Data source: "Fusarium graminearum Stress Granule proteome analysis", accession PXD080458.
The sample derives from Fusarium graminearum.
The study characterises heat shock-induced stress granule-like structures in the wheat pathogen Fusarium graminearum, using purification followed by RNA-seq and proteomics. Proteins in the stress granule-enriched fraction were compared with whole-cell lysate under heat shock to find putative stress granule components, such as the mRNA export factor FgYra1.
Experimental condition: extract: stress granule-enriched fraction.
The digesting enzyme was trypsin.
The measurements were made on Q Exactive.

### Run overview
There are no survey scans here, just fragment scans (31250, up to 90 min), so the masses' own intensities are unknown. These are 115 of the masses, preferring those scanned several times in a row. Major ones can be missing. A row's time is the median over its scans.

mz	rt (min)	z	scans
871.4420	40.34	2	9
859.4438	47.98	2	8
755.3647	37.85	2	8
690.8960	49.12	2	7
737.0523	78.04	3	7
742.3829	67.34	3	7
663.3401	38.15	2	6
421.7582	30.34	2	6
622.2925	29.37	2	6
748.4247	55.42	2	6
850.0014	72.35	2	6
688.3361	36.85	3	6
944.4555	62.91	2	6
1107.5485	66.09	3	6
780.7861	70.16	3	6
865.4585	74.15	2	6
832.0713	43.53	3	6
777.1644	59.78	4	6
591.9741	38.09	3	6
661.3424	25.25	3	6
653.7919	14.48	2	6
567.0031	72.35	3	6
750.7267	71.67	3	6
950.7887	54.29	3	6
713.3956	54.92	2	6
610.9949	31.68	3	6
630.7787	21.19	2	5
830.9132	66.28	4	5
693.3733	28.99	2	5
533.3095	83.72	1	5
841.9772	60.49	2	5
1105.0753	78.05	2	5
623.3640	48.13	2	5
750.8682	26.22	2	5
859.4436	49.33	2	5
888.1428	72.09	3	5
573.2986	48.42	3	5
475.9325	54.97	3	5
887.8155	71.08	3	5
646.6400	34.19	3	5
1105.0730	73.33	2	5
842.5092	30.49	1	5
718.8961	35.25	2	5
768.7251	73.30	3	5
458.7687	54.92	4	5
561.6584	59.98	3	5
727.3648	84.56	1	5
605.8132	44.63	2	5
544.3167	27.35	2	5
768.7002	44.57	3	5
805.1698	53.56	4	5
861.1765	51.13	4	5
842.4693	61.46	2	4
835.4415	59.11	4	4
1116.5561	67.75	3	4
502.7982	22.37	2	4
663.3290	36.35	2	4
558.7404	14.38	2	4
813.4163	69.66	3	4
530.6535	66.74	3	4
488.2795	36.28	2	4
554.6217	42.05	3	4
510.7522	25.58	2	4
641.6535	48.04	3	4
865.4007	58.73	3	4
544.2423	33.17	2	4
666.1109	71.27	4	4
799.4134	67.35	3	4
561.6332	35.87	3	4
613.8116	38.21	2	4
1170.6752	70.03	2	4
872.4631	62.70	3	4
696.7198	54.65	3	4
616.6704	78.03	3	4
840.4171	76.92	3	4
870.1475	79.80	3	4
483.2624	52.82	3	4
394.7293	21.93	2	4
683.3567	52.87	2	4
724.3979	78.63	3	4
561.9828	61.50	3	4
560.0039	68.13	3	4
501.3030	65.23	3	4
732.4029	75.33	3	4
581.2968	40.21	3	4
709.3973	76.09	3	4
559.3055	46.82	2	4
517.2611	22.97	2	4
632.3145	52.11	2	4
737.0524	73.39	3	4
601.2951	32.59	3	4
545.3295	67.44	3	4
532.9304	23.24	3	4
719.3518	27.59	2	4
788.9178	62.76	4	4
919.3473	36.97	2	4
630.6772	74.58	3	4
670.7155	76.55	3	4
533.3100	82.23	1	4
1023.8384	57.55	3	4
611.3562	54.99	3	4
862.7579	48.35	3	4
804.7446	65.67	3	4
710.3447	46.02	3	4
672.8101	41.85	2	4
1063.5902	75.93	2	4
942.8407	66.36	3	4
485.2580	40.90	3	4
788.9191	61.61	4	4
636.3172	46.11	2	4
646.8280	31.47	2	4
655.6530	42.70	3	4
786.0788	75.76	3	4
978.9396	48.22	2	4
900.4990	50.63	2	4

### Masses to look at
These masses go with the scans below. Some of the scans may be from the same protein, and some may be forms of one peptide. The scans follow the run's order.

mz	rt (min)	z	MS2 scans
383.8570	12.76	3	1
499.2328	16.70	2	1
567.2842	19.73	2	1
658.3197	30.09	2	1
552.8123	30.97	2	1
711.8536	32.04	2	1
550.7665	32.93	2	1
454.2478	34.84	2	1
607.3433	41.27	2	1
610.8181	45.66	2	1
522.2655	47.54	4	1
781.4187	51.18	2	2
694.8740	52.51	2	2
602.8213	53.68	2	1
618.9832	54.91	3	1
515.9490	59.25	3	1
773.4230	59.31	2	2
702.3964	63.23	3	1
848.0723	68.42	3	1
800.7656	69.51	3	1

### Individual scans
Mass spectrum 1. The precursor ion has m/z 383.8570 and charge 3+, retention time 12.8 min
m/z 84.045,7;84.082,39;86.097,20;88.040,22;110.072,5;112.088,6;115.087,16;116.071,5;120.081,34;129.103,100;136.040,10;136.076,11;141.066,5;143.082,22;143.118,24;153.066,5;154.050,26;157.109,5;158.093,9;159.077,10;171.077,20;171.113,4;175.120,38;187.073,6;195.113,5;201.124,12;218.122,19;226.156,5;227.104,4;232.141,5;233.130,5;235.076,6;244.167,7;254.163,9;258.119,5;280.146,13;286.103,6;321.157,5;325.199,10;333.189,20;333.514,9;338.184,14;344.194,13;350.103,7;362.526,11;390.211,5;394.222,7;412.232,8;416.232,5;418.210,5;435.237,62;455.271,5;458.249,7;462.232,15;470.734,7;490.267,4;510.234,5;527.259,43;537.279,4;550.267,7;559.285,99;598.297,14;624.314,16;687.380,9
Peptide: SM[+15.9949]DIKPETGR (99%)
Source protein: NADP-dependent oxidoreductase domain-containing protein (FUG_LOCUS35082, A0A2H3FKB5, Gibberella zeae)
Fragment assignments:
ion	m/z
immonium E-H2O	84.045
immonium K-NH3	84.082
immonium L/I	86.097
immonium D	88.040
immonium R-NH3	112.088
y1-H2O	157.109
y1-NH3	158.093
b2-CH4SO	171.077
y1	175.120
y2	232.141
b2	235.076
y5 2+	280.146
b3-CH4SO	286.103
y3	333.189
y6 2+	344.194
b3	350.103
parent-CH4SO 3+	362.526
y8 2+	458.249
y4	462.232
y5	559.285
y6	687.380

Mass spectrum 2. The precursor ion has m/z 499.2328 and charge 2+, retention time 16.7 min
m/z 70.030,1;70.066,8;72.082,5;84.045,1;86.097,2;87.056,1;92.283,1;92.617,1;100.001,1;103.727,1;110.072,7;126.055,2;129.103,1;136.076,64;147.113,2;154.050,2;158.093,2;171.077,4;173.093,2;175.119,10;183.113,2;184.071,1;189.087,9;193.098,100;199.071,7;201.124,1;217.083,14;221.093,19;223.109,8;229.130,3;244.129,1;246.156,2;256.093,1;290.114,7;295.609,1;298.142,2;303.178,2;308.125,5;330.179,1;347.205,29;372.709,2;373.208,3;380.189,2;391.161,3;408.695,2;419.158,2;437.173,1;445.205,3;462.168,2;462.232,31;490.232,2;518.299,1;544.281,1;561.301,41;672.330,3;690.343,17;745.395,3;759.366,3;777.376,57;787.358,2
Peptide: GYSEVDTAR (99%)
Source protein: NADP-dependent oxidoreductase domain-containing protein (FUG_LOCUS35082, A0A2H3FKB5, Gibberella zeae)
Fragment assignments:
ion	m/z
immonium V	72.082
immonium E-H2O	84.045
immonium Y	136.076
y1-NH3	158.093
int(TA)	173.093
y1	175.119
int(SE-CO)	189.087
a2	193.098
int(SE-H2O)	199.071
int(SE)	217.083
b2	221.093
y4-NH3 2+	223.109
y2-NH3	229.130
y2	246.156
b3-H2O	290.114
b3	308.125
y3-NH3	330.179
y3	347.205
y7-H2O 2+	380.189
b4-H2O	419.158
y4-NH3	445.205
y4	462.232
parent-H2O 2+	490.232
y5	561.301
y6-H2O	672.330
y6	690.343
y7-H2O	759.366
y7	777.376

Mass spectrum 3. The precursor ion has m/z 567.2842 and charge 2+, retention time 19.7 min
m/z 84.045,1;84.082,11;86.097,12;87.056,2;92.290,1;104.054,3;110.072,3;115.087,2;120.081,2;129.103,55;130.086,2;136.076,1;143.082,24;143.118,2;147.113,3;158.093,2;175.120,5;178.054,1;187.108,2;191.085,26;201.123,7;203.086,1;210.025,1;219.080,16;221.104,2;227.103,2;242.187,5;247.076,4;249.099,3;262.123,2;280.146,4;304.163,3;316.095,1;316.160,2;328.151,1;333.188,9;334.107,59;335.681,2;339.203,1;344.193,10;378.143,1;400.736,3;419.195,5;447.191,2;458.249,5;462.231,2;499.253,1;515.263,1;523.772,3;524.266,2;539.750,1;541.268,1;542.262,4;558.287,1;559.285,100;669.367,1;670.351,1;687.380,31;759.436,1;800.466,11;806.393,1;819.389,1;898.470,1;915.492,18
Compared with scan 1, this peptide measures about 16.00 Da lighter. Shared peaks include that scan's y1, y3, y4, y5, y5 2+, y6, y6 2+ and y8 2+. Moved by the same mass: that scan's b2 to 219.080, b3 to 334.107.
Peptide: SMDIKPETGR (99%)
Source protein: NADP-dependent oxidoreductase domain-containing protein (FUG_LOCUS35082, A0A2H3FKB5, Gibberella zeae)
Fragment assignments:
ion	m/z
immonium E-H2O	84.045
immonium K-NH3	84.082
immonium L/I	86.097
immonium M	104.054
y1-NH3	158.093
y1	175.120
a2	191.085
b2	219.080
int(PE)	227.103
int(IK)	242.187
int(MD)	247.076
y5 2+	280.146
b3-H2O	316.095
y3-NH3	316.160
int(PET)	328.151
y3	333.188
b3	334.107
y6-NH3 2+	335.681
y6 2+	344.193
y7 2+	400.736
a4	419.195
b4	447.191
y8 2+	458.249
y4	462.231
y9 2+	523.772
y5-H2O	541.268
y5-NH3	542.262
y5	559.285
y6-H2O	669.367
y6-NH3	670.351
y6	687.380
y7	800.466
y8-NH3	898.470
y8	915.492

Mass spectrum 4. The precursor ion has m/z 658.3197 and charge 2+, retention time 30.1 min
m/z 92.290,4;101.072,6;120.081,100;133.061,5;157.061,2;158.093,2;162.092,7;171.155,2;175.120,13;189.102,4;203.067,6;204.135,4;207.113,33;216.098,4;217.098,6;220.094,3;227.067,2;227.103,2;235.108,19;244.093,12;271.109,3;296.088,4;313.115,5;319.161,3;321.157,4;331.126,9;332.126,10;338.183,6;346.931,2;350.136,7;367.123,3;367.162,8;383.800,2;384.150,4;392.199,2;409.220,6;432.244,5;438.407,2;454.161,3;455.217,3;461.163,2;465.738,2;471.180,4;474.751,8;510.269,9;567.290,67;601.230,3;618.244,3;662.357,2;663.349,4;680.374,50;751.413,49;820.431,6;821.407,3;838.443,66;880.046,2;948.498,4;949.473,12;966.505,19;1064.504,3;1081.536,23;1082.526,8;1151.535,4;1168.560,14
Peptide: FSDQSAIGTAYR (99%)
Source protein: NADP-dependent oxidoreductase domain-containing protein (FUG_LOCUS35082, A0A2H3FKB5, Gibberella zeae)
Fragment assignments:
ion	m/z
immonium Q	101.072
immonium F	120.081
y1-NH3	158.093
y1	175.120
int(SD)	203.067
a2	207.113
int(QS)	216.098
b2-H2O	217.098
b2	235.108
int(DQ)	244.093
int(SDQ-H2O)	313.115
y2-NH3	321.157
int(SDQ)	331.126
b3-H2O	332.126
y2	338.183
b3	350.136
y3	409.220
b4-NH3	461.163
y9-H2O 2+	474.751
y4	510.269
y5	567.290
y6-NH3	663.349
y6	680.374
y7	751.413
y8-H2O	820.431
y8	838.443
y9-H2O	948.498
y9-NH3	949.473
y9	966.505
y10-NH3	1064.504
y10	1081.536
y11-NH3	1151.535
y11	1168.560

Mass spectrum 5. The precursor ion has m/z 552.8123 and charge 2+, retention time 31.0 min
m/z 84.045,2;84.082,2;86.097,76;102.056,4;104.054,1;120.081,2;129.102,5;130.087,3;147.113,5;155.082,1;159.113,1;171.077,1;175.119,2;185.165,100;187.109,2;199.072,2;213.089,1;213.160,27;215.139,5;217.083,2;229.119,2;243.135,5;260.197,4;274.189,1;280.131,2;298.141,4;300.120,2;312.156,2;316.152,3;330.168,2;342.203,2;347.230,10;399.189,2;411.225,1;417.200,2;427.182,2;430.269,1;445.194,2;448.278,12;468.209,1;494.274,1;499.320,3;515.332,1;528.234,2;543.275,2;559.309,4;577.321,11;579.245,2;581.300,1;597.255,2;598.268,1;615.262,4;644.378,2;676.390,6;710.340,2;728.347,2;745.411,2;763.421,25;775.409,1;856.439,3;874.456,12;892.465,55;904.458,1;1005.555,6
Peptide: VIESVETSLK (99%)
Source protein: NADP-dependent oxidoreductase domain-containing protein (FUG_LOCUS35082, A0A2H3FKB5, Gibberella zeae)
Fragment assignments:
ion	m/z
immonium E-H2O	84.045
immonium K-NH3	84.082
immonium L/I	86.097
immonium E	102.056
y1-H2O	129.102
y1-NH3	130.087
y1	147.113
int(SV-CO)	159.113
a2	185.165
int(SV)	187.109
int(ES-H2O)	199.072
b2	213.160
int(IE-CO)	215.139
int(ES)	217.083
int(VE)	229.119
int(IE)	243.135
y2	260.197
int(ESV-H2O)	298.141
int(IES-H2O)	312.156
int(ESV)	316.152
int(IES)	330.168
b3	342.203
y3	347.230
b4-H2O	411.225
int(SVET)	417.200
y4-H2O	430.269
int(ESVE)	445.194
y4	448.278
y9-H2O 2+	494.274
y5-H2O	559.309
y5	577.321
y6	676.390
y7-H2O	745.411
y7	763.421
y8-H2O	874.456
y8	892.465
y9	1005.555

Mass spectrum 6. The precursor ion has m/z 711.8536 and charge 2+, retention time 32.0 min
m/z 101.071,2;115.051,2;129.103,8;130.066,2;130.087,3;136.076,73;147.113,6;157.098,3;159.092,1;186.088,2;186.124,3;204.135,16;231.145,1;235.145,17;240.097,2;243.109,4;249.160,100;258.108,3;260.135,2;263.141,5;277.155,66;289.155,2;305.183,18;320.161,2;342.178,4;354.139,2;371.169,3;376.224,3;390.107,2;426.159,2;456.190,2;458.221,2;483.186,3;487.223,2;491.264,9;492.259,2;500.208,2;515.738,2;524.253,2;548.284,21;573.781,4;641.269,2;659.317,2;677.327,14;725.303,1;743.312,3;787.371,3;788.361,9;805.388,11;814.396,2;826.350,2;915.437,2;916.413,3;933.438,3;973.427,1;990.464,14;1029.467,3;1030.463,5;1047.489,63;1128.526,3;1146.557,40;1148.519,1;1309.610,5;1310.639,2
Peptide: IYVGGQQEGWTGK (99%)
Source protein: NADP-dependent oxidoreductase domain-containing protein (FUG_LOCUS35082, A0A2H3FKB5, Gibberella zeae)
Fragment assignments:
ion	m/z
immonium Q	101.071
int(GG)	115.051
y1-H2O	129.103
y1-NH3	130.087
immonium Y	136.076
y1	147.113
int(VG)	157.098
immonium W	159.092
int(GQ)	186.088
y2-H2O	186.124
y2	204.135
int(YV-CO)	235.145
int(QE-H2O)	240.097
int(GGQ)	243.109
a2	249.160
int(QE)	258.108
int(YV)	263.141
b2	277.155
y3	305.183
int(YVG)	320.161
int(VGGQ)	342.178
int(GGQQ)	371.169
b3	376.224
y8-H2O 2+	458.221
y9-NH3 2+	487.223
y4	491.264
y10-NH3 2+	515.738
y10 2+	524.253
y5	548.284
y11 2+	573.781
y6-H2O	659.317
y6	677.327
y7-H2O	787.371
y7-NH3	788.361
y7	805.388
y8-NH3	916.413
y8	933.438
y9	990.464
y10-NH3	1030.463
y10	1047.489
y11	1146.557
y12	1309.610

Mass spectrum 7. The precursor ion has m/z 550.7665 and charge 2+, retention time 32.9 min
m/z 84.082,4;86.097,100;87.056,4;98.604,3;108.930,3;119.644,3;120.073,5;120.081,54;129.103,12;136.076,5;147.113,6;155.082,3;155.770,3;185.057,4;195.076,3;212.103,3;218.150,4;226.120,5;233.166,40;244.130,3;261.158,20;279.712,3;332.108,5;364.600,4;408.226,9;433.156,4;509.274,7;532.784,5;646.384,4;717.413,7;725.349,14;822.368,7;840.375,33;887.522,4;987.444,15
Peptide: IFDSETFNK (99%)
Source protein: NADP-dependent oxidoreductase domain-containing protein (FUG_LOCUS35082, A0A2H3FKB5, Gibberella zeae)
Fragment assignments:
ion	m/z
immonium K-NH3	84.082
immonium L/I	86.097
immonium N	87.056
immonium F	120.081
y1-H2O	129.103
y1	147.113
a2	233.166
y2-NH3	244.130
b2	261.158
int(DSE)	332.108
y3	408.226
int(DSET)	433.156
y4	509.274
y6	725.349
b7-H2O	822.368
b7	840.375
y8	987.444

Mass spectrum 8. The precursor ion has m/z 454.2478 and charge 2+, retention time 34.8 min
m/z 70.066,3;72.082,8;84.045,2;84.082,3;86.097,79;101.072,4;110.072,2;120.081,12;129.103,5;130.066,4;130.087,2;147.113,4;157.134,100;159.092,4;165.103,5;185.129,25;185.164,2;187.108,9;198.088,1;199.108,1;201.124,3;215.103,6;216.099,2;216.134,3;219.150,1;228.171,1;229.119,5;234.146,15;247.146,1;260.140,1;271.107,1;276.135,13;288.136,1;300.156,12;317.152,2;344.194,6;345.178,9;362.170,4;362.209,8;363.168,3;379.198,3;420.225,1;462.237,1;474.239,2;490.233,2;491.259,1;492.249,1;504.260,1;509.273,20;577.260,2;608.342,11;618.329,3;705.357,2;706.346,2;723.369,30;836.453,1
Peptide: ALDVFQSK (99%)
Source protein: NADP-dependent oxidoreductase domain-containing protein (FUG_LOCUS35082, A0A2H3FKB5, Gibberella zeae)
Fragment assignments:
ion	m/z
immonium V	72.082
immonium Q-NH3	84.045
immonium K-NH3	84.082
immonium L/I	86.097
immonium Q	101.072
immonium F	120.081
y1-H2O	129.103
y1-NH3	130.087
y1	147.113
a2	157.134
b2	185.129
int(DV-CO)	187.108
int(QS-H2O)	198.088
int(LD-CO)	201.124
int(DV)	215.103
int(QS)	216.099
y2-H2O	216.134
int(VF-CO)	219.150
int(LD)	229.119
y2	234.146
int(VF)	247.146
int(FQ)	276.135
b3	300.156
y3-H2O	344.194
y3-NH3	345.178
int(DVF)	362.170
int(FQS)	363.168
int(VFQS)	462.237
int(DVFQ)	490.233
y4-H2O	491.259
y4-NH3	492.249
y4	509.273
y5	608.342
y6-H2O	705.357
y6-NH3	706.346
y6	723.369
y7	836.453

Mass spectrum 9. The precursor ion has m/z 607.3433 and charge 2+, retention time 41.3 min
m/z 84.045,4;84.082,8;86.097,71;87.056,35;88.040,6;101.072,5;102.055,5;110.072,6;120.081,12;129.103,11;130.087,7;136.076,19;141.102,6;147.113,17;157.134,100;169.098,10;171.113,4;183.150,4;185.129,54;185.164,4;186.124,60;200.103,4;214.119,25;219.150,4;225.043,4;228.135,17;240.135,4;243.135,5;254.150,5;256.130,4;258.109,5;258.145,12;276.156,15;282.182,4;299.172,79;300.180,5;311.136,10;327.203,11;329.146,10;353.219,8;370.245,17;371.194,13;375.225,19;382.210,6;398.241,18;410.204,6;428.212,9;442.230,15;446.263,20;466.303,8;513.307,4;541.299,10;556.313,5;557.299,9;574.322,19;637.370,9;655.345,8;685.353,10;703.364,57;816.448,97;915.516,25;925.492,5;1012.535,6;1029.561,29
Peptide: ALNVIEQAVEK (99%)
Source protein: NADP-dependent oxidoreductase domain-containing protein (FUG_LOCUS35082, A0A2H3FKB5, Gibberella zeae)
Fragment assignments:
ion	m/z
immonium E-H2O	84.045
immonium K-NH3	84.082
immonium L/I	86.097
immonium N	87.056
immonium Q	101.072
immonium E	102.055
y1-H2O	129.103
y1-NH3	130.087
y1	147.113
a2	157.134
int(AV)	171.113
b2	185.129
int(NV-CO)	186.124
int(QA)	200.103
int(NV)	214.119
int(LN)	228.135
int(IE)	243.135
int(EQ)	258.109
y2-H2O	258.145
y2	276.156
b3	299.172
int(EQA-H2O)	311.136
int(LNV)	327.203
int(EQA)	329.146
a4	370.245
int(IEQ)	371.194
y3	375.225
b4	398.241
int(EQAV)	428.212
int(IEQA)	442.230
y4	446.263
y5-H2O	556.313
y5-NH3	557.299
y5	574.322
y6-H2O	685.353
y6	703.364
y7	816.448
y8	915.516
y9-NH3	1012.535
y9	1029.561

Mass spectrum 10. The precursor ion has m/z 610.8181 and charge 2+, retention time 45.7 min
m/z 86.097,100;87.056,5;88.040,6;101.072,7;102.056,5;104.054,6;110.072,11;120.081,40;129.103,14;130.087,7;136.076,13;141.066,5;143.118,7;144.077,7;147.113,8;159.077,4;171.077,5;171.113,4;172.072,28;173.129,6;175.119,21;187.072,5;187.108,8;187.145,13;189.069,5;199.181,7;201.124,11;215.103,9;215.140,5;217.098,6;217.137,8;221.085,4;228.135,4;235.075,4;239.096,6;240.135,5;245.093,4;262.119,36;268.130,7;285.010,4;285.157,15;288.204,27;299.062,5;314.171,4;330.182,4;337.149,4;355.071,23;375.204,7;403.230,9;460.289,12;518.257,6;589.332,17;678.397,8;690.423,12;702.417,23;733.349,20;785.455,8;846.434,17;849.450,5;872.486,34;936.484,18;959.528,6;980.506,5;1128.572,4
Peptide: NGLSM[+15.9949]LETALR (99%)
Source protein: NADP-dependent oxidoreductase domain-containing protein (FUG_LOCUS35082, A0A2H3FKB5, Gibberella zeae)
Fragment assignments:
ion	m/z
immonium L/I	86.097
a1	87.056
immonium E	102.056
immonium M	104.054
a2	144.077
b2	172.072
y1	175.119
b3-NH3	268.130
b3	285.157
y2	288.204
y4	460.289
y5	589.332
y6	702.417
y7-CH4SO	785.455
y7	849.450
y8-CH4SO	872.486
y8	936.484

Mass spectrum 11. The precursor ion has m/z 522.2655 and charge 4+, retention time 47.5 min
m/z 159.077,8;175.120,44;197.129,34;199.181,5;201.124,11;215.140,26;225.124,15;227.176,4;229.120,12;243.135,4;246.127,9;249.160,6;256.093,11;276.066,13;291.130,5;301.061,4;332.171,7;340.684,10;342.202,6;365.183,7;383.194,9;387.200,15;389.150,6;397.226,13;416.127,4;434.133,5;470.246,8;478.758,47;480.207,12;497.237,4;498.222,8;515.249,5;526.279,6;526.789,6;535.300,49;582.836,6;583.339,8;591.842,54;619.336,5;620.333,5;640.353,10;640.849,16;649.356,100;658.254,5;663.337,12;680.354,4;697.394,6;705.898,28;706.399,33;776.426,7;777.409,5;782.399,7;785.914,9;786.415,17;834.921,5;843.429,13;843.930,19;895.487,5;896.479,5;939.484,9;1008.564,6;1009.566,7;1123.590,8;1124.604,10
Peptide: ELGTDC[+57.0215]IDLLYLHRPDR (99%)
Source protein: NADP-dependent oxidoreductase domain-containing protein (FUG_LOCUS35082, A0A2H3FKB5, Gibberella zeae)
Fragment assignments:
ion	m/z
int(GT)	159.077
y1	175.120
int(LL-CO)	199.181
int(ID-CO)	201.124
a2	215.140
b2-H2O	225.124
int(LL)	227.176
int(ID)	229.120
b2	243.135
int(DC[+57.0215])	276.066
y5-NH3 2+	332.171
y5 2+	340.684
int(IDL)	342.202
b4-H2O	383.194
y3	387.200
int(DC[+57.0215]I)	389.150
y6 2+	397.226
int(GTDC[+57.0215])	434.133
y7-NH3 2+	470.246
y7 2+	478.758
b5-H2O	498.222
y4-NH3	526.279
y8-NH3 2+	526.789
y8 2+	535.300
y9-H2O 2+	582.836
y9-H2O 2+ 13C	583.339
y9 2+	591.842
y10-H2O 2+	640.353
y10-NH3 2+	640.849
y10 2+	649.356
b6-H2O	658.254
y5-NH3	663.337
y5	680.354
y11 2+	705.898
y11 2+ 13C	706.399
y12 2+	785.914
y13-NH3 2+	834.921
y13 2+	843.429
y13 2+ 13C	843.930
y7-NH3	939.484

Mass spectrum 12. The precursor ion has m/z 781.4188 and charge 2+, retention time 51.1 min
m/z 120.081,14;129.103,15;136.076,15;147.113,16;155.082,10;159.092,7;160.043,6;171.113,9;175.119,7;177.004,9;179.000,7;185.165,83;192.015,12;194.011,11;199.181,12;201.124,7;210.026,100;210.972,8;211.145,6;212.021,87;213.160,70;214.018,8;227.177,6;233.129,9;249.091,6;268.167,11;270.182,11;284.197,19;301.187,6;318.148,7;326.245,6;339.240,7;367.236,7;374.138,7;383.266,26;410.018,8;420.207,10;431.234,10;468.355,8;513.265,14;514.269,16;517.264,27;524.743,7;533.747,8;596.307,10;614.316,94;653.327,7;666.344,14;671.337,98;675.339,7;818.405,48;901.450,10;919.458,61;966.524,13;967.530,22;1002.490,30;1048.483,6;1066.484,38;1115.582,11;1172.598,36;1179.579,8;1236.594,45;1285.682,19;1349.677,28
Peptide: VILGLM[+15.9949]TFGPPGSEK (99%)
Source protein: NADP-dependent oxidoreductase domain-containing protein (FUG_LOCUS35082, A0A2H3FKB5, Gibberella zeae)
Fragment assignments:
ion	m/z
immonium F	120.081
y1-H2O	129.103
y1	147.113
int(GP)	155.082
int(LG)	171.113
a2	185.165
int(IL-CO)	199.181
b2	213.160
int(IL)	227.177
int(M[+15.9949]T)	249.091
int(ILG)	284.197
int(GLM[+15.9949])	318.148
b3	326.245
b4	383.266
y4	420.207
int(LGLM[+15.9949])	431.234
y5	517.264
y10-H2O 2+	524.743
y10 2+	533.747
y6-H2O	596.307
y6	614.316
y7-H2O	653.327
y13-H2O 2+	666.344
y7	671.337
y13 2+	675.339
y8	818.405
y9-H2O	901.450
y9	919.458
y10-CH4SO	1002.490
y10-H2O	1048.483
y10	1066.484
y11-CH4SO	1115.582
y12-CH4SO	1172.598
y11	1179.579
y12	1236.594
y13-CH4SO	1285.682
y13	1349.677

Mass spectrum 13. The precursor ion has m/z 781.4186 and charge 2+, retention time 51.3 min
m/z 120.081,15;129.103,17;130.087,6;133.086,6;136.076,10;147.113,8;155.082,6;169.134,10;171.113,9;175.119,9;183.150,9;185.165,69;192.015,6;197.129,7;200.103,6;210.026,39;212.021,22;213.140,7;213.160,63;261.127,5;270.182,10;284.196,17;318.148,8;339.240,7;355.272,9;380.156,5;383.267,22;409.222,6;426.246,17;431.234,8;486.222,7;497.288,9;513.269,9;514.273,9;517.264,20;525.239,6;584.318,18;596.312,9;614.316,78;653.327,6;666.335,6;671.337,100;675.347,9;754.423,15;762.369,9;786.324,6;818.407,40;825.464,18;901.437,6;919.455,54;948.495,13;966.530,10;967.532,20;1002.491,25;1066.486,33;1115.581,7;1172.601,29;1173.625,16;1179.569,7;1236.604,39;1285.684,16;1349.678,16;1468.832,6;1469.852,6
Same precursor as scan 12 and at about the same time. Shared peaks include scan 12's y7, y8, y9, y10, y11, y12, y13 and y13 2+.
Peptide: VILGLM[+15.9949]TFGPPGSEK (99%)
Source protein: NADP-dependent oxidoreductase domain-containing protein (FUG_LOCUS35082, A0A2H3FKB5, Gibberella zeae)
Fragment assignments:
ion	m/z
immonium F	120.081
y1-H2O	129.103
y1-NH3	130.087
y1	147.113
int(GP)	155.082
int(LG)	171.113
a2	185.165
b2	213.160
int(LM[+15.9949])	261.127
int(ILG)	284.196
int(GLM[+15.9949])	318.148
a4	355.272
b4	383.267
int(LGLM[+15.9949])	431.234
y5	517.264
y10-NH3 2+	525.239
y6-H2O	596.312
y6	614.316
y7-H2O	653.327
y13-H2O 2+	666.335
y7	671.337
y13 2+	675.347
y8	818.407
y9-H2O	901.437
y9	919.455
y10-CH4SO	1002.491
y10	1066.486
y11-CH4SO	1115.581
y12-CH4SO	1172.601
y11	1179.569
y12	1236.604
y13-CH4SO	1285.684
y13	1349.678

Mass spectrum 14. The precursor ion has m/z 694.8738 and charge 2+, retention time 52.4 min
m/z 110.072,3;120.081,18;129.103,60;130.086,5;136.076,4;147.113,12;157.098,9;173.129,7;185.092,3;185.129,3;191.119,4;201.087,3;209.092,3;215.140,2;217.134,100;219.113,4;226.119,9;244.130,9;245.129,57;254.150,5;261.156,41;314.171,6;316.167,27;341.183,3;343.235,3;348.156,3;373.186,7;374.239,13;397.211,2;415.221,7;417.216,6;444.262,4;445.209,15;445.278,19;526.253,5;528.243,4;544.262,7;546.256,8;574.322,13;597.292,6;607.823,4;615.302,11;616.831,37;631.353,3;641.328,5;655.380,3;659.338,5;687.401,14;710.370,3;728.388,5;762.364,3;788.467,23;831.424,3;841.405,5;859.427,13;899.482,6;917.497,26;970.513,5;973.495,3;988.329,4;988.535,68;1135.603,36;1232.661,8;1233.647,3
Peptide: GVPFAETLEAINK (99%)
Source protein: NADP-dependent oxidoreductase domain-containing protein (FUG_LOCUS35082, A0A2H3FKB5, Gibberella zeae)
Fragment assignments:
ion	m/z
immonium F	120.081
a2	129.103
y1-NH3	130.086
y1	147.113
b2	157.098
int(AI)	185.129
int(FA-CO)	191.119
int(AE)	201.087
int(TL)	215.140
int(PF-CO)	217.134
int(FA)	219.113
y2-NH3	244.130
int(PF)	245.129
b3	254.150
y2	261.156
int(LEA)	314.171
int(PFA)	316.167
int(FAE)	348.156
y3	374.239
int(AETL)	415.221
int(PFAE)	445.209
y4	445.278
int(PFAET)	546.256
y5	574.322
y11-H2O 2+	607.823
y11 2+	616.831
int(PFAETL)	659.338
y6	687.401
y8-H2O	899.482
y8	917.497
y9	988.535
y10	1135.603
y11	1232.661

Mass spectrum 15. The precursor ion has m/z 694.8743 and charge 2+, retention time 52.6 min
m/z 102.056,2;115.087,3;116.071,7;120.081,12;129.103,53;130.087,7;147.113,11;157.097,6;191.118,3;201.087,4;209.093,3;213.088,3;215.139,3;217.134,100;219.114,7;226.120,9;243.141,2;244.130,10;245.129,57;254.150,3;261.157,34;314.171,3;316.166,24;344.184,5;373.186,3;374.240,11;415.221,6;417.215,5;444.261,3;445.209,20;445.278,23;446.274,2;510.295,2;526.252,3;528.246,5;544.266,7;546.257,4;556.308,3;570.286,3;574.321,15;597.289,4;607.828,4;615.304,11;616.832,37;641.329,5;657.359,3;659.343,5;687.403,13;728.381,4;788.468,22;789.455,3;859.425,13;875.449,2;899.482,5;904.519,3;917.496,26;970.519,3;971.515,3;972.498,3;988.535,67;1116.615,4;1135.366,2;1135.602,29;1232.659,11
Same precursor as scan 14 and at about the same time. Recurring here: that scan's y4, y5, y6, y8, y9, y10, y11 and y11 2+.
Peptide: GVPFAETLEAINK (99%)
Source protein: NADP-dependent oxidoreductase domain-containing protein (FUG_LOCUS35082, A0A2H3FKB5, Gibberella zeae)
Fragment assignments:
ion	m/z
immonium E	102.056
immonium F	120.081
a2	129.103
y1-NH3	130.087
y1	147.113
b2	157.097
int(FA-CO)	191.118
int(AE)	201.087
int(TL)	215.139
int(PF-CO)	217.134
int(FA)	219.114
y2-NH3	244.130
int(PF)	245.129
b3	254.150
y2	261.157
int(LEA)	314.171
int(PFA)	316.166
int(ETL)	344.184
y3	374.240
int(AETL)	415.221
int(PFAE)	445.209
y4	445.278
int(PFAET)	546.257
y5-H2O	556.308
y5	574.321
y11-H2O 2+	607.828
y11 2+	616.832
y12-H2O 2+	657.359
int(PFAETL)	659.343
y6	687.403
y8-H2O	899.482
y8	917.496
y9-H2O	970.519
y9-NH3	971.515
y9	988.535
y10	1135.602
y11	1232.659

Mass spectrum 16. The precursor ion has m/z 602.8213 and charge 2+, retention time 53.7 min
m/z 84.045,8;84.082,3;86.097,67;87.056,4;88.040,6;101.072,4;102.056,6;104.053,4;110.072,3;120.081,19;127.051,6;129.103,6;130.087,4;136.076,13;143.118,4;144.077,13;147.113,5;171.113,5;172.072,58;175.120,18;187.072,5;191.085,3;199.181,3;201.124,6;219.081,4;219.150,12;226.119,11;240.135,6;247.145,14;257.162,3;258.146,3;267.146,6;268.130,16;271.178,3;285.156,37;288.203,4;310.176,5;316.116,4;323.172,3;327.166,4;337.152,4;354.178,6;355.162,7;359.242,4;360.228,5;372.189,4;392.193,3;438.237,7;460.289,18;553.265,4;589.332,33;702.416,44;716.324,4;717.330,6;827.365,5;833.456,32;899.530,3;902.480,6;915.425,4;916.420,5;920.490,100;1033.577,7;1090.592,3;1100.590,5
Compared with scan 10, the neutral mass is about 15.99 Da lighter. The peaks in common include that scan's b2, b3, y1, y2, y4, y5 and y6. Shifted by that mass: that scan's y7 to 833.456, y8 to 920.490.
Peptide: NGLSMLETALR (99%)
Source protein: NADP-dependent oxidoreductase domain-containing protein (FUG_LOCUS35082, A0A2H3FKB5, Gibberella zeae)
Fragment assignments:
ion	m/z
immonium E-H2O	84.045
immonium L/I	86.097
a1	87.056
immonium E	102.056
immonium M	104.053
int(GL-CO)	143.118
a2	144.077
int(GL)	171.113
b2	172.072
y1	175.120
int(SM-CO)	191.085
int(LS)	201.124
int(SM)	219.081
int(GLS-H2O)	240.135
a3	257.162
int(GLS)	258.146
b3-H2O	267.146
b3-NH3	268.130
y2-NH3	271.178
b3	285.156
y2	288.203
b4-H2O	354.178
b4-NH3	355.162
y3	359.242
b4	372.189
y4	460.289
y5	589.332
y6	702.416
y7	833.456
y8-H2O	902.480
y8	920.490
y9	1033.577
y10	1090.592

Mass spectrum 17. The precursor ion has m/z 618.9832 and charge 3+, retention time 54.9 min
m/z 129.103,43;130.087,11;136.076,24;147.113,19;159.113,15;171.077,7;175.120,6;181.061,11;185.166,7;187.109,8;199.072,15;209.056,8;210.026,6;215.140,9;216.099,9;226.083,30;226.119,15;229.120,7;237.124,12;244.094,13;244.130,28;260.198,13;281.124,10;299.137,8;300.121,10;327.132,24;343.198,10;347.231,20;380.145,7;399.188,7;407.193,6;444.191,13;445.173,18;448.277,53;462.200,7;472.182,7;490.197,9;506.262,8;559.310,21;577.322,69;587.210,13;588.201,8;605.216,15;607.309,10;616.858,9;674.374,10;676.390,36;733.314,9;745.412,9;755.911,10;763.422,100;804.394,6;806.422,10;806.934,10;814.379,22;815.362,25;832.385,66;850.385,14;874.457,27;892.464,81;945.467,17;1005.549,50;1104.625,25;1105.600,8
Relative to scan 5, this peptide measures about 750.32 Da heavier. Recurring here: scan 5's y2, y3, y4, y5, y6, y7, y8 and y9.
Peptide: ENTYDKVIESVETSLK (99%)
Source protein: NADP-dependent oxidoreductase domain-containing protein (FUG_LOCUS35082, A0A2H3FKB5, Gibberella zeae)
Fragment assignments:
ion	m/z
y1-H2O	129.103
y1-NH3	130.087
immonium Y	136.076
y1	147.113
int(SV-CO)	159.113
int(SV)	187.109
a2	216.099
b2-H2O	226.083
int(VE)	229.120
b2	244.094
int(DK)	244.130
y2	260.198
b3-H2O	327.132
int(DKV)	343.198
y3	347.231
int(TYD)	380.145
int(YDK)	407.193
y4	448.277
b4-H2O	490.197
int(YDKV)	506.262
y5-H2O	559.310
y5	577.322
b5-H2O	605.216
y11 2+	616.858
y12 2+	674.374
y6	676.390
b6-H2O	733.314
y7-H2O	745.412
y13 2+	755.911
y7	763.422
y14 2+	806.422
b7-H2O	832.385
b7	850.385
y8-H2O	874.457
y8	892.464
b8-H2O	945.467
y9	1005.549
y10	1104.625

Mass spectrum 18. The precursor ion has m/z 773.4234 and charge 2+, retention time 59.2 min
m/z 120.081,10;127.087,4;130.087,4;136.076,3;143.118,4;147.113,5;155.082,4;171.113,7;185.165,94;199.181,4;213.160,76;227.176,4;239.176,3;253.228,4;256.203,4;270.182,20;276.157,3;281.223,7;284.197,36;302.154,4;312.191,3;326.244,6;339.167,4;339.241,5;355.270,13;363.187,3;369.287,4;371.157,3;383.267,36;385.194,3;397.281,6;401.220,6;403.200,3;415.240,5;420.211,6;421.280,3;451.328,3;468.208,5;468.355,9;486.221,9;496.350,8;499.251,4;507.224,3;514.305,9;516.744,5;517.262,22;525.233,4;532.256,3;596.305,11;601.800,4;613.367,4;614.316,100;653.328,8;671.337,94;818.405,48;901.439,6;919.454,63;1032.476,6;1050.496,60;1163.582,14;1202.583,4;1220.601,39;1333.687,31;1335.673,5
Against scan 13, the neutral mass is about 15.99 Da lighter. The peaks in common include that scan's b2, b4, y1, y5, y6, y7, y8 and y9. Moved by the same mass: scan 13's y10 to 1050.496, y11 to 1163.582, y12 to 1220.601, y13 to 1333.687.
Peptide: VILGLMTFGPPGSEK (99%)
Source protein: NADP-dependent oxidoreductase domain-containing protein (FUG_LOCUS35082, A0A2H3FKB5, Gibberella zeae)
Fragment assignments:
ion	m/z
immonium F	120.081
int(GP-CO)	127.087
y1-NH3	130.087
int(LG-CO)	143.118
y1	147.113
int(GP)	155.082
int(LG)	171.113
a2	185.165
int(IL-CO)	199.181
b2	213.160
int(IL)	227.176
y2	276.157
int(ILG)	284.197
int(GLM)	302.154
b3	326.244
int(PPGS)	339.167
a4	355.270
y3	363.187
int(PGSE)	371.157
b4	383.267
int(ILGL)	397.281
int(GLMT)	403.200
int(LGLM)	415.240
y4	420.211
int(PPGSE)	468.208
a5	468.355
b5	496.350
y5-H2O	499.251
y10-H2O 2+	516.744
y5	517.262
y6-H2O	596.305
y12-H2O 2+	601.800
y6	614.316
y7-H2O	653.328
y7	671.337
y8	818.405
y9-H2O	901.439
y9	919.454
y10-H2O	1032.476
y10	1050.496
y11	1163.582
y12-H2O	1202.583
y12	1220.601
y13	1333.687

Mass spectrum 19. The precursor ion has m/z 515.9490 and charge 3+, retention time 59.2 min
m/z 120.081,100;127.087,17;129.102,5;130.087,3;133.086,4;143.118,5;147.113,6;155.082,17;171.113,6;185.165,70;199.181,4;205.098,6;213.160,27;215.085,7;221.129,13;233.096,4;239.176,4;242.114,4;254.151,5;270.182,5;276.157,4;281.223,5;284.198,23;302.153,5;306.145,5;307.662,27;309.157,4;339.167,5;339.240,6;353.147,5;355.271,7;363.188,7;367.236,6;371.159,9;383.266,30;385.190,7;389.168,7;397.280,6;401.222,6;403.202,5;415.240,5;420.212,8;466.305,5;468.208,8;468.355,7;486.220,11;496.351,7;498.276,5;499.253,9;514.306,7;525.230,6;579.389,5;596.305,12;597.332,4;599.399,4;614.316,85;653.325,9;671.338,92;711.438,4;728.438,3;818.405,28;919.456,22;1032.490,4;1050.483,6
The same neutral mass as scan 18, in a different charge state and at about the same time. Recurring here: that scan's y1, y2, y3, y4, y6, y7, y8 and y9.
Peptide: VILGLMTFGPPGSEK (99%)
Source protein: NADP-dependent oxidoreductase domain-containing protein (FUG_LOCUS35082, A0A2H3FKB5, Gibberella zeae)
Fragment assignments:
ion	m/z
immonium F	120.081
int(GP-CO)	127.087
y1-H2O	129.102
y1-NH3	130.087
int(LG-CO)	143.118
y1	147.113
int(GP)	155.082
int(LG)	171.113
a2	185.165
int(FG)	205.098
b2	213.160
int(MT-H2O)	215.085
int(MT)	233.096
int(PGS)	242.114
y2	276.157
int(ILG)	284.198
int(GLM)	302.153
int(TFG)	306.145
y6 2+	307.662
int(GPPG)	309.157
int(PPGS)	339.167
a4	355.271
y3	363.188
int(PGSE)	371.159
b4	383.266
int(ILGL)	397.280
int(GLMT)	403.202
int(LGLM)	415.240
y4	420.212
int(PPGSE)	468.208
a5	468.355
b5	496.351
y5-H2O	499.253
y6-H2O	596.305
y6	614.316
y7-H2O	653.325
y7	671.338
b7	728.438
y8	818.405
y9	919.456
y10-H2O	1032.490

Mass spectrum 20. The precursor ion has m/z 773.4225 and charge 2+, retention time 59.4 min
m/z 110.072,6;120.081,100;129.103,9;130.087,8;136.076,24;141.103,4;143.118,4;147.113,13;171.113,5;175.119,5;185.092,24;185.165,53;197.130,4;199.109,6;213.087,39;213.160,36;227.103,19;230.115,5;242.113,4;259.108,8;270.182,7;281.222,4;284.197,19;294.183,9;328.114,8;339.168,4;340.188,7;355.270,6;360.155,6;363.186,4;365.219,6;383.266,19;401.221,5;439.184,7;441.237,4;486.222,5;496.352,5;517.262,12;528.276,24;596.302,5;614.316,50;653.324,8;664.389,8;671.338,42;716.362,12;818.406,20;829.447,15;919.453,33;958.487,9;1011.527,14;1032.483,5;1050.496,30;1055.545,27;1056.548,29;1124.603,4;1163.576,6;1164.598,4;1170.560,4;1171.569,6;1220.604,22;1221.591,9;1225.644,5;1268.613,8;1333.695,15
The same precursor as scan 18 and at about the same time. Recurring here: scan 18's y6, y7, y8, y9, y10, y11, y12 and y13.
Peptide: VILGLMTFGPPGSEK (99%)
Source protein: NADP-dependent oxidoreductase domain-containing protein (FUG_LOCUS35082, A0A2H3FKB5, Gibberella zeae)
Fragment assignments:
ion	m/z
immonium F	120.081
y1-H2O	129.103
y1-NH3	130.087
int(LG-CO)	143.118
y1	147.113
int(LG)	171.113
a2	185.165
b2	213.160
int(PGS)	242.113
int(ILG)	284.197
int(PPGS)	339.168
a4	355.270
y3	363.186
b4	383.266
b5	496.352
y5	517.262
y6-H2O	596.302
y6	614.316
y7-H2O	653.324
y7	671.338
y8	818.406
y9	919.453
y10-H2O	1032.483
y10	1050.496
y11	1163.576
y12	1220.604
y13	1333.695

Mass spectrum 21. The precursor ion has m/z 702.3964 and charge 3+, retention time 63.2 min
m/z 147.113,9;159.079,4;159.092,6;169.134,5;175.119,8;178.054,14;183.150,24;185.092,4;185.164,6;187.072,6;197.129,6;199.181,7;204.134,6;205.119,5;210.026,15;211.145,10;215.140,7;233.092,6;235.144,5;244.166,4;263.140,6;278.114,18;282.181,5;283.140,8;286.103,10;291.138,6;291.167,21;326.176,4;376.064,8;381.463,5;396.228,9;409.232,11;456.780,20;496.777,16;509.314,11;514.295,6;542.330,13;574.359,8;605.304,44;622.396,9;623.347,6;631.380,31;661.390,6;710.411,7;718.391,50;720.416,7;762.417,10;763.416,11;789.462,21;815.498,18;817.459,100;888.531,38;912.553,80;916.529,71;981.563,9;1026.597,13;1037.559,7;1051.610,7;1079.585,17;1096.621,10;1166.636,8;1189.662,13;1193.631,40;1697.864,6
Peptide: RYGLDIVVYNPIAGGLLSGK (99%)
Source protein: NADP-dependent oxidoreductase domain-containing protein (FUG_LOCUS35082, A0A2H3FKB5, Gibberella zeae)
Fragment assignments:
ion	m/z
y1	147.113
int(PI-CO)	183.150
y2	204.134
int(PI)	211.145
int(VY-CO)	235.144
int(VY)	263.140
int(YN)	278.114
int(PIA)	282.181
y3	291.167
int(NPIA)	396.228
b7 2+	409.232
y10 2+	456.780
y6	574.359
b5	605.304
y7	631.380
b6	718.391
a7	789.462
y9	815.498
b7	817.459
a8	888.531
y10	912.553
b8	916.529
y11	1026.597
b9	1079.585
y12	1189.662
b10	1193.631

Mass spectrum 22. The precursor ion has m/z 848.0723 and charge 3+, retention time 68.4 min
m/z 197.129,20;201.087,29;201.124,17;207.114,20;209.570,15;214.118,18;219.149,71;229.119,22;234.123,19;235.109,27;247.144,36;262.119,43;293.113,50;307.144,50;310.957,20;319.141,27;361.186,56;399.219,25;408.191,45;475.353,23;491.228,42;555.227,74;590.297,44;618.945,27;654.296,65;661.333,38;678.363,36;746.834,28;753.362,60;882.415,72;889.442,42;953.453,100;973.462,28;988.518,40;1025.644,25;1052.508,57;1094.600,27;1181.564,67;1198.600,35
Peptide: FVNFGISNFTAYEVAEVVM[+15.9949]TC[+57.0215]K (99%)
Source protein: NADP-dependent oxidoreductase domain-containing protein (FUG_LOCUS35082, A0A2H3FKB5, Gibberella zeae)
Fragment assignments:
ion	m/z
int(AE)	201.087
int(IS)	201.124
int(AY-CO)	207.114
int(VN)	214.118
a2	219.149
int(EV)	229.119
int(NF-CO)	234.123
int(AY)	235.109
b2	247.144
int(NF)	262.119
int(YE)	293.113
y2	307.144
y5-NH3 2+	319.141
b3	361.186
y3	408.191
b4-NH3	491.228
y4	555.227
y5-CH4SO	590.297
y5	654.296
b6-NH3	661.333
b6	678.363
y6	753.362
y7	882.415
y8-CH4SO	889.442
y8	953.453
y9-CH4SO	988.518
y9	1052.508
y10	1181.564
b11	1198.600

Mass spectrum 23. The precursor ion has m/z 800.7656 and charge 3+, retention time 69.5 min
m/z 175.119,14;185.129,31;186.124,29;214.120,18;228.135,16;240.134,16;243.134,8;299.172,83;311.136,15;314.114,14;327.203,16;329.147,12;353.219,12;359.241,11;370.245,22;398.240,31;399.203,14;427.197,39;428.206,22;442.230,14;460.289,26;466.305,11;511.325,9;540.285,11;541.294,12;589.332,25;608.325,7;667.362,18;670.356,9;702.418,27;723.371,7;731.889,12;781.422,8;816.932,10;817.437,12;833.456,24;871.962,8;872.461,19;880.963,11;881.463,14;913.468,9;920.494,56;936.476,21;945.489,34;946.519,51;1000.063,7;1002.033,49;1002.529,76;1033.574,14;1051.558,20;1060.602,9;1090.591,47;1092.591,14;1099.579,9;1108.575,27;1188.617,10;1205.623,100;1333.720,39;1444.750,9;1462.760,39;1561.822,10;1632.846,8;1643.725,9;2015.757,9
Compared with scan 9, this peptide measures about 1186.60 Da heavier. Recurring here: scan 9's b2, b3 and b4. Moved by the same mass: that scan's y1 to 1333.720 (y12 here), y2 to 1462.760 (y13 here), y3 to 1561.822 (y14 here).
Peptide: ALNVIEQAVEKN[+0.9840]GLSMLETALR (99%)
Source protein: NADP-dependent oxidoreductase domain-containing protein (FUG_LOCUS35082, A0A2H3FKB5, Gibberella zeae)
Fragment assignments:
ion	m/z
y1	175.119
b2	185.129
int(NV-CO)	186.124
int(NV)	214.120
int(LN)	228.135
int(IE)	243.134
b3	299.172
int(EQA-H2O)	311.136
int(LNV)	327.203
int(EQA)	329.147
y3	359.241
a4	370.245
b4	398.240
int(IEQA)	442.230
y4	460.289
b5	511.325
y5	589.332
y12 2+	667.362
y6	702.418
y13-NH3 2+	723.371
y13 2+	731.889
y14 2+	781.422
y15 2+	816.932
y15 2+ 13C	817.437
y7	833.456
y16-H2O 2+	871.962
y16-NH3 2+	872.461
y16 2+	880.963
y16 2+ 13C	881.463
y8	920.494
y17-H2O 2+	936.476
y17 2+	945.489
y18 2+	1002.033
y18 2+ 13C	1002.529
y9	1033.574
y19 2+	1051.558
y10	1090.591
y20-H2O 2+	1099.579
y20 2+	1108.575
y11	1205.623
y12	1333.720
y13-H2O	1444.750
y13	1462.760
y14	1561.822

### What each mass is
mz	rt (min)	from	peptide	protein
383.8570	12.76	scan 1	SM[+15.9949]DIKPETGR	NADP-dependent oxidoreductase domain-containing protein (A0A2H3FKB5)
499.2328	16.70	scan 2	GYSEVDTAR	NADP-dependent oxidoreductase domain-containing protein (A0A2H3FKB5)
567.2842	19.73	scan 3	SMDIKPETGR	NADP-dependent oxidoreductase domain-containing protein (A0A2H3FKB5)
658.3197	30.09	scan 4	FSDQSAIGTAYR	NADP-dependent oxidoreductase domain-containing protein (A0A2H3FKB5)
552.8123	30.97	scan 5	VIESVETSLK	NADP-dependent oxidoreductase domain-containing protein (A0A2H3FKB5)
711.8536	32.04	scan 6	IYVGGQQEGWTGK	NADP-dependent oxidoreductase domain-containing protein (A0A2H3FKB5)
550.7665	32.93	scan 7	IFDSETFNK	NADP-dependent oxidoreductase domain-containing protein (A0A2H3FKB5)
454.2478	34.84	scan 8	ALDVFQSK	NADP-dependent oxidoreductase domain-containing protein (A0A2H3FKB5)
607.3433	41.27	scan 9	ALNVIEQAVEK	NADP-dependent oxidoreductase domain-containing protein (A0A2H3FKB5)
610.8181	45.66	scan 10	NGLSM[+15.9949]LETALR	NADP-dependent oxidoreductase domain-containing protein (A0A2H3FKB5)
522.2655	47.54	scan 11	ELGTDC[+57.0215]IDLLYLHRPDR	NADP-dependent oxidoreductase domain-containing protein (A0A2H3FKB5)
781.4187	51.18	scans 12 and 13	VILGLM[+15.9949]TFGPPGSEK	NADP-dependent oxidoreductase domain-containing protein (A0A2H3FKB5)
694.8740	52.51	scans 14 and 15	GVPFAETLEAINK	NADP-dependent oxidoreductase domain-containing protein (A0A2H3FKB5)
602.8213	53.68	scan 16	NGLSMLETALR	NADP-dependent oxidoreductase domain-containing protein (A0A2H3FKB5)
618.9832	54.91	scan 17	ENTYDKVIESVETSLK	NADP-dependent oxidoreductase domain-containing protein (A0A2H3FKB5)
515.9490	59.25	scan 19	VILGLMTFGPPGSEK	NADP-dependent oxidoreductase domain-containing protein (A0A2H3FKB5)
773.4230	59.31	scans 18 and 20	VILGLMTFGPPGSEK	NADP-dependent oxidoreductase domain-containing protein (A0A2H3FKB5)
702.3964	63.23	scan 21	RYGLDIVVYNPIAGGLLSGK	NADP-dependent oxidoreductase domain-containing protein (A0A2H3FKB5)
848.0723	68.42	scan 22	FVNFGISNFTAYEVAEVVM[+15.9949]TC[+57.0215]K	NADP-dependent oxidoreductase domain-containing protein (A0A2H3FKB5)
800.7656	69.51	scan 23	ALNVIEQAVEKN[+0.9840]GLSMLETALR	NADP-dependent oxidoreductase domain-containing protein (A0A2H3FKB5)

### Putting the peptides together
- Scans 1, 2, 3, 4, 5, 6, 7, 8, 9, 10, 11, 12, 13, 14, 15, 16, 17, 18, 19, 20, 21, 22 and 23: 16 peptides of NADP-dependent oxidoreductase domain-containing protein (FUG_LOCUS35082, A0A2H3FKB5, Gibberella zeae). These scans cover residues 12-26, 31-69, 92-137, 144-165, 196-215, 218-239 and 250-271 of its 353 residues.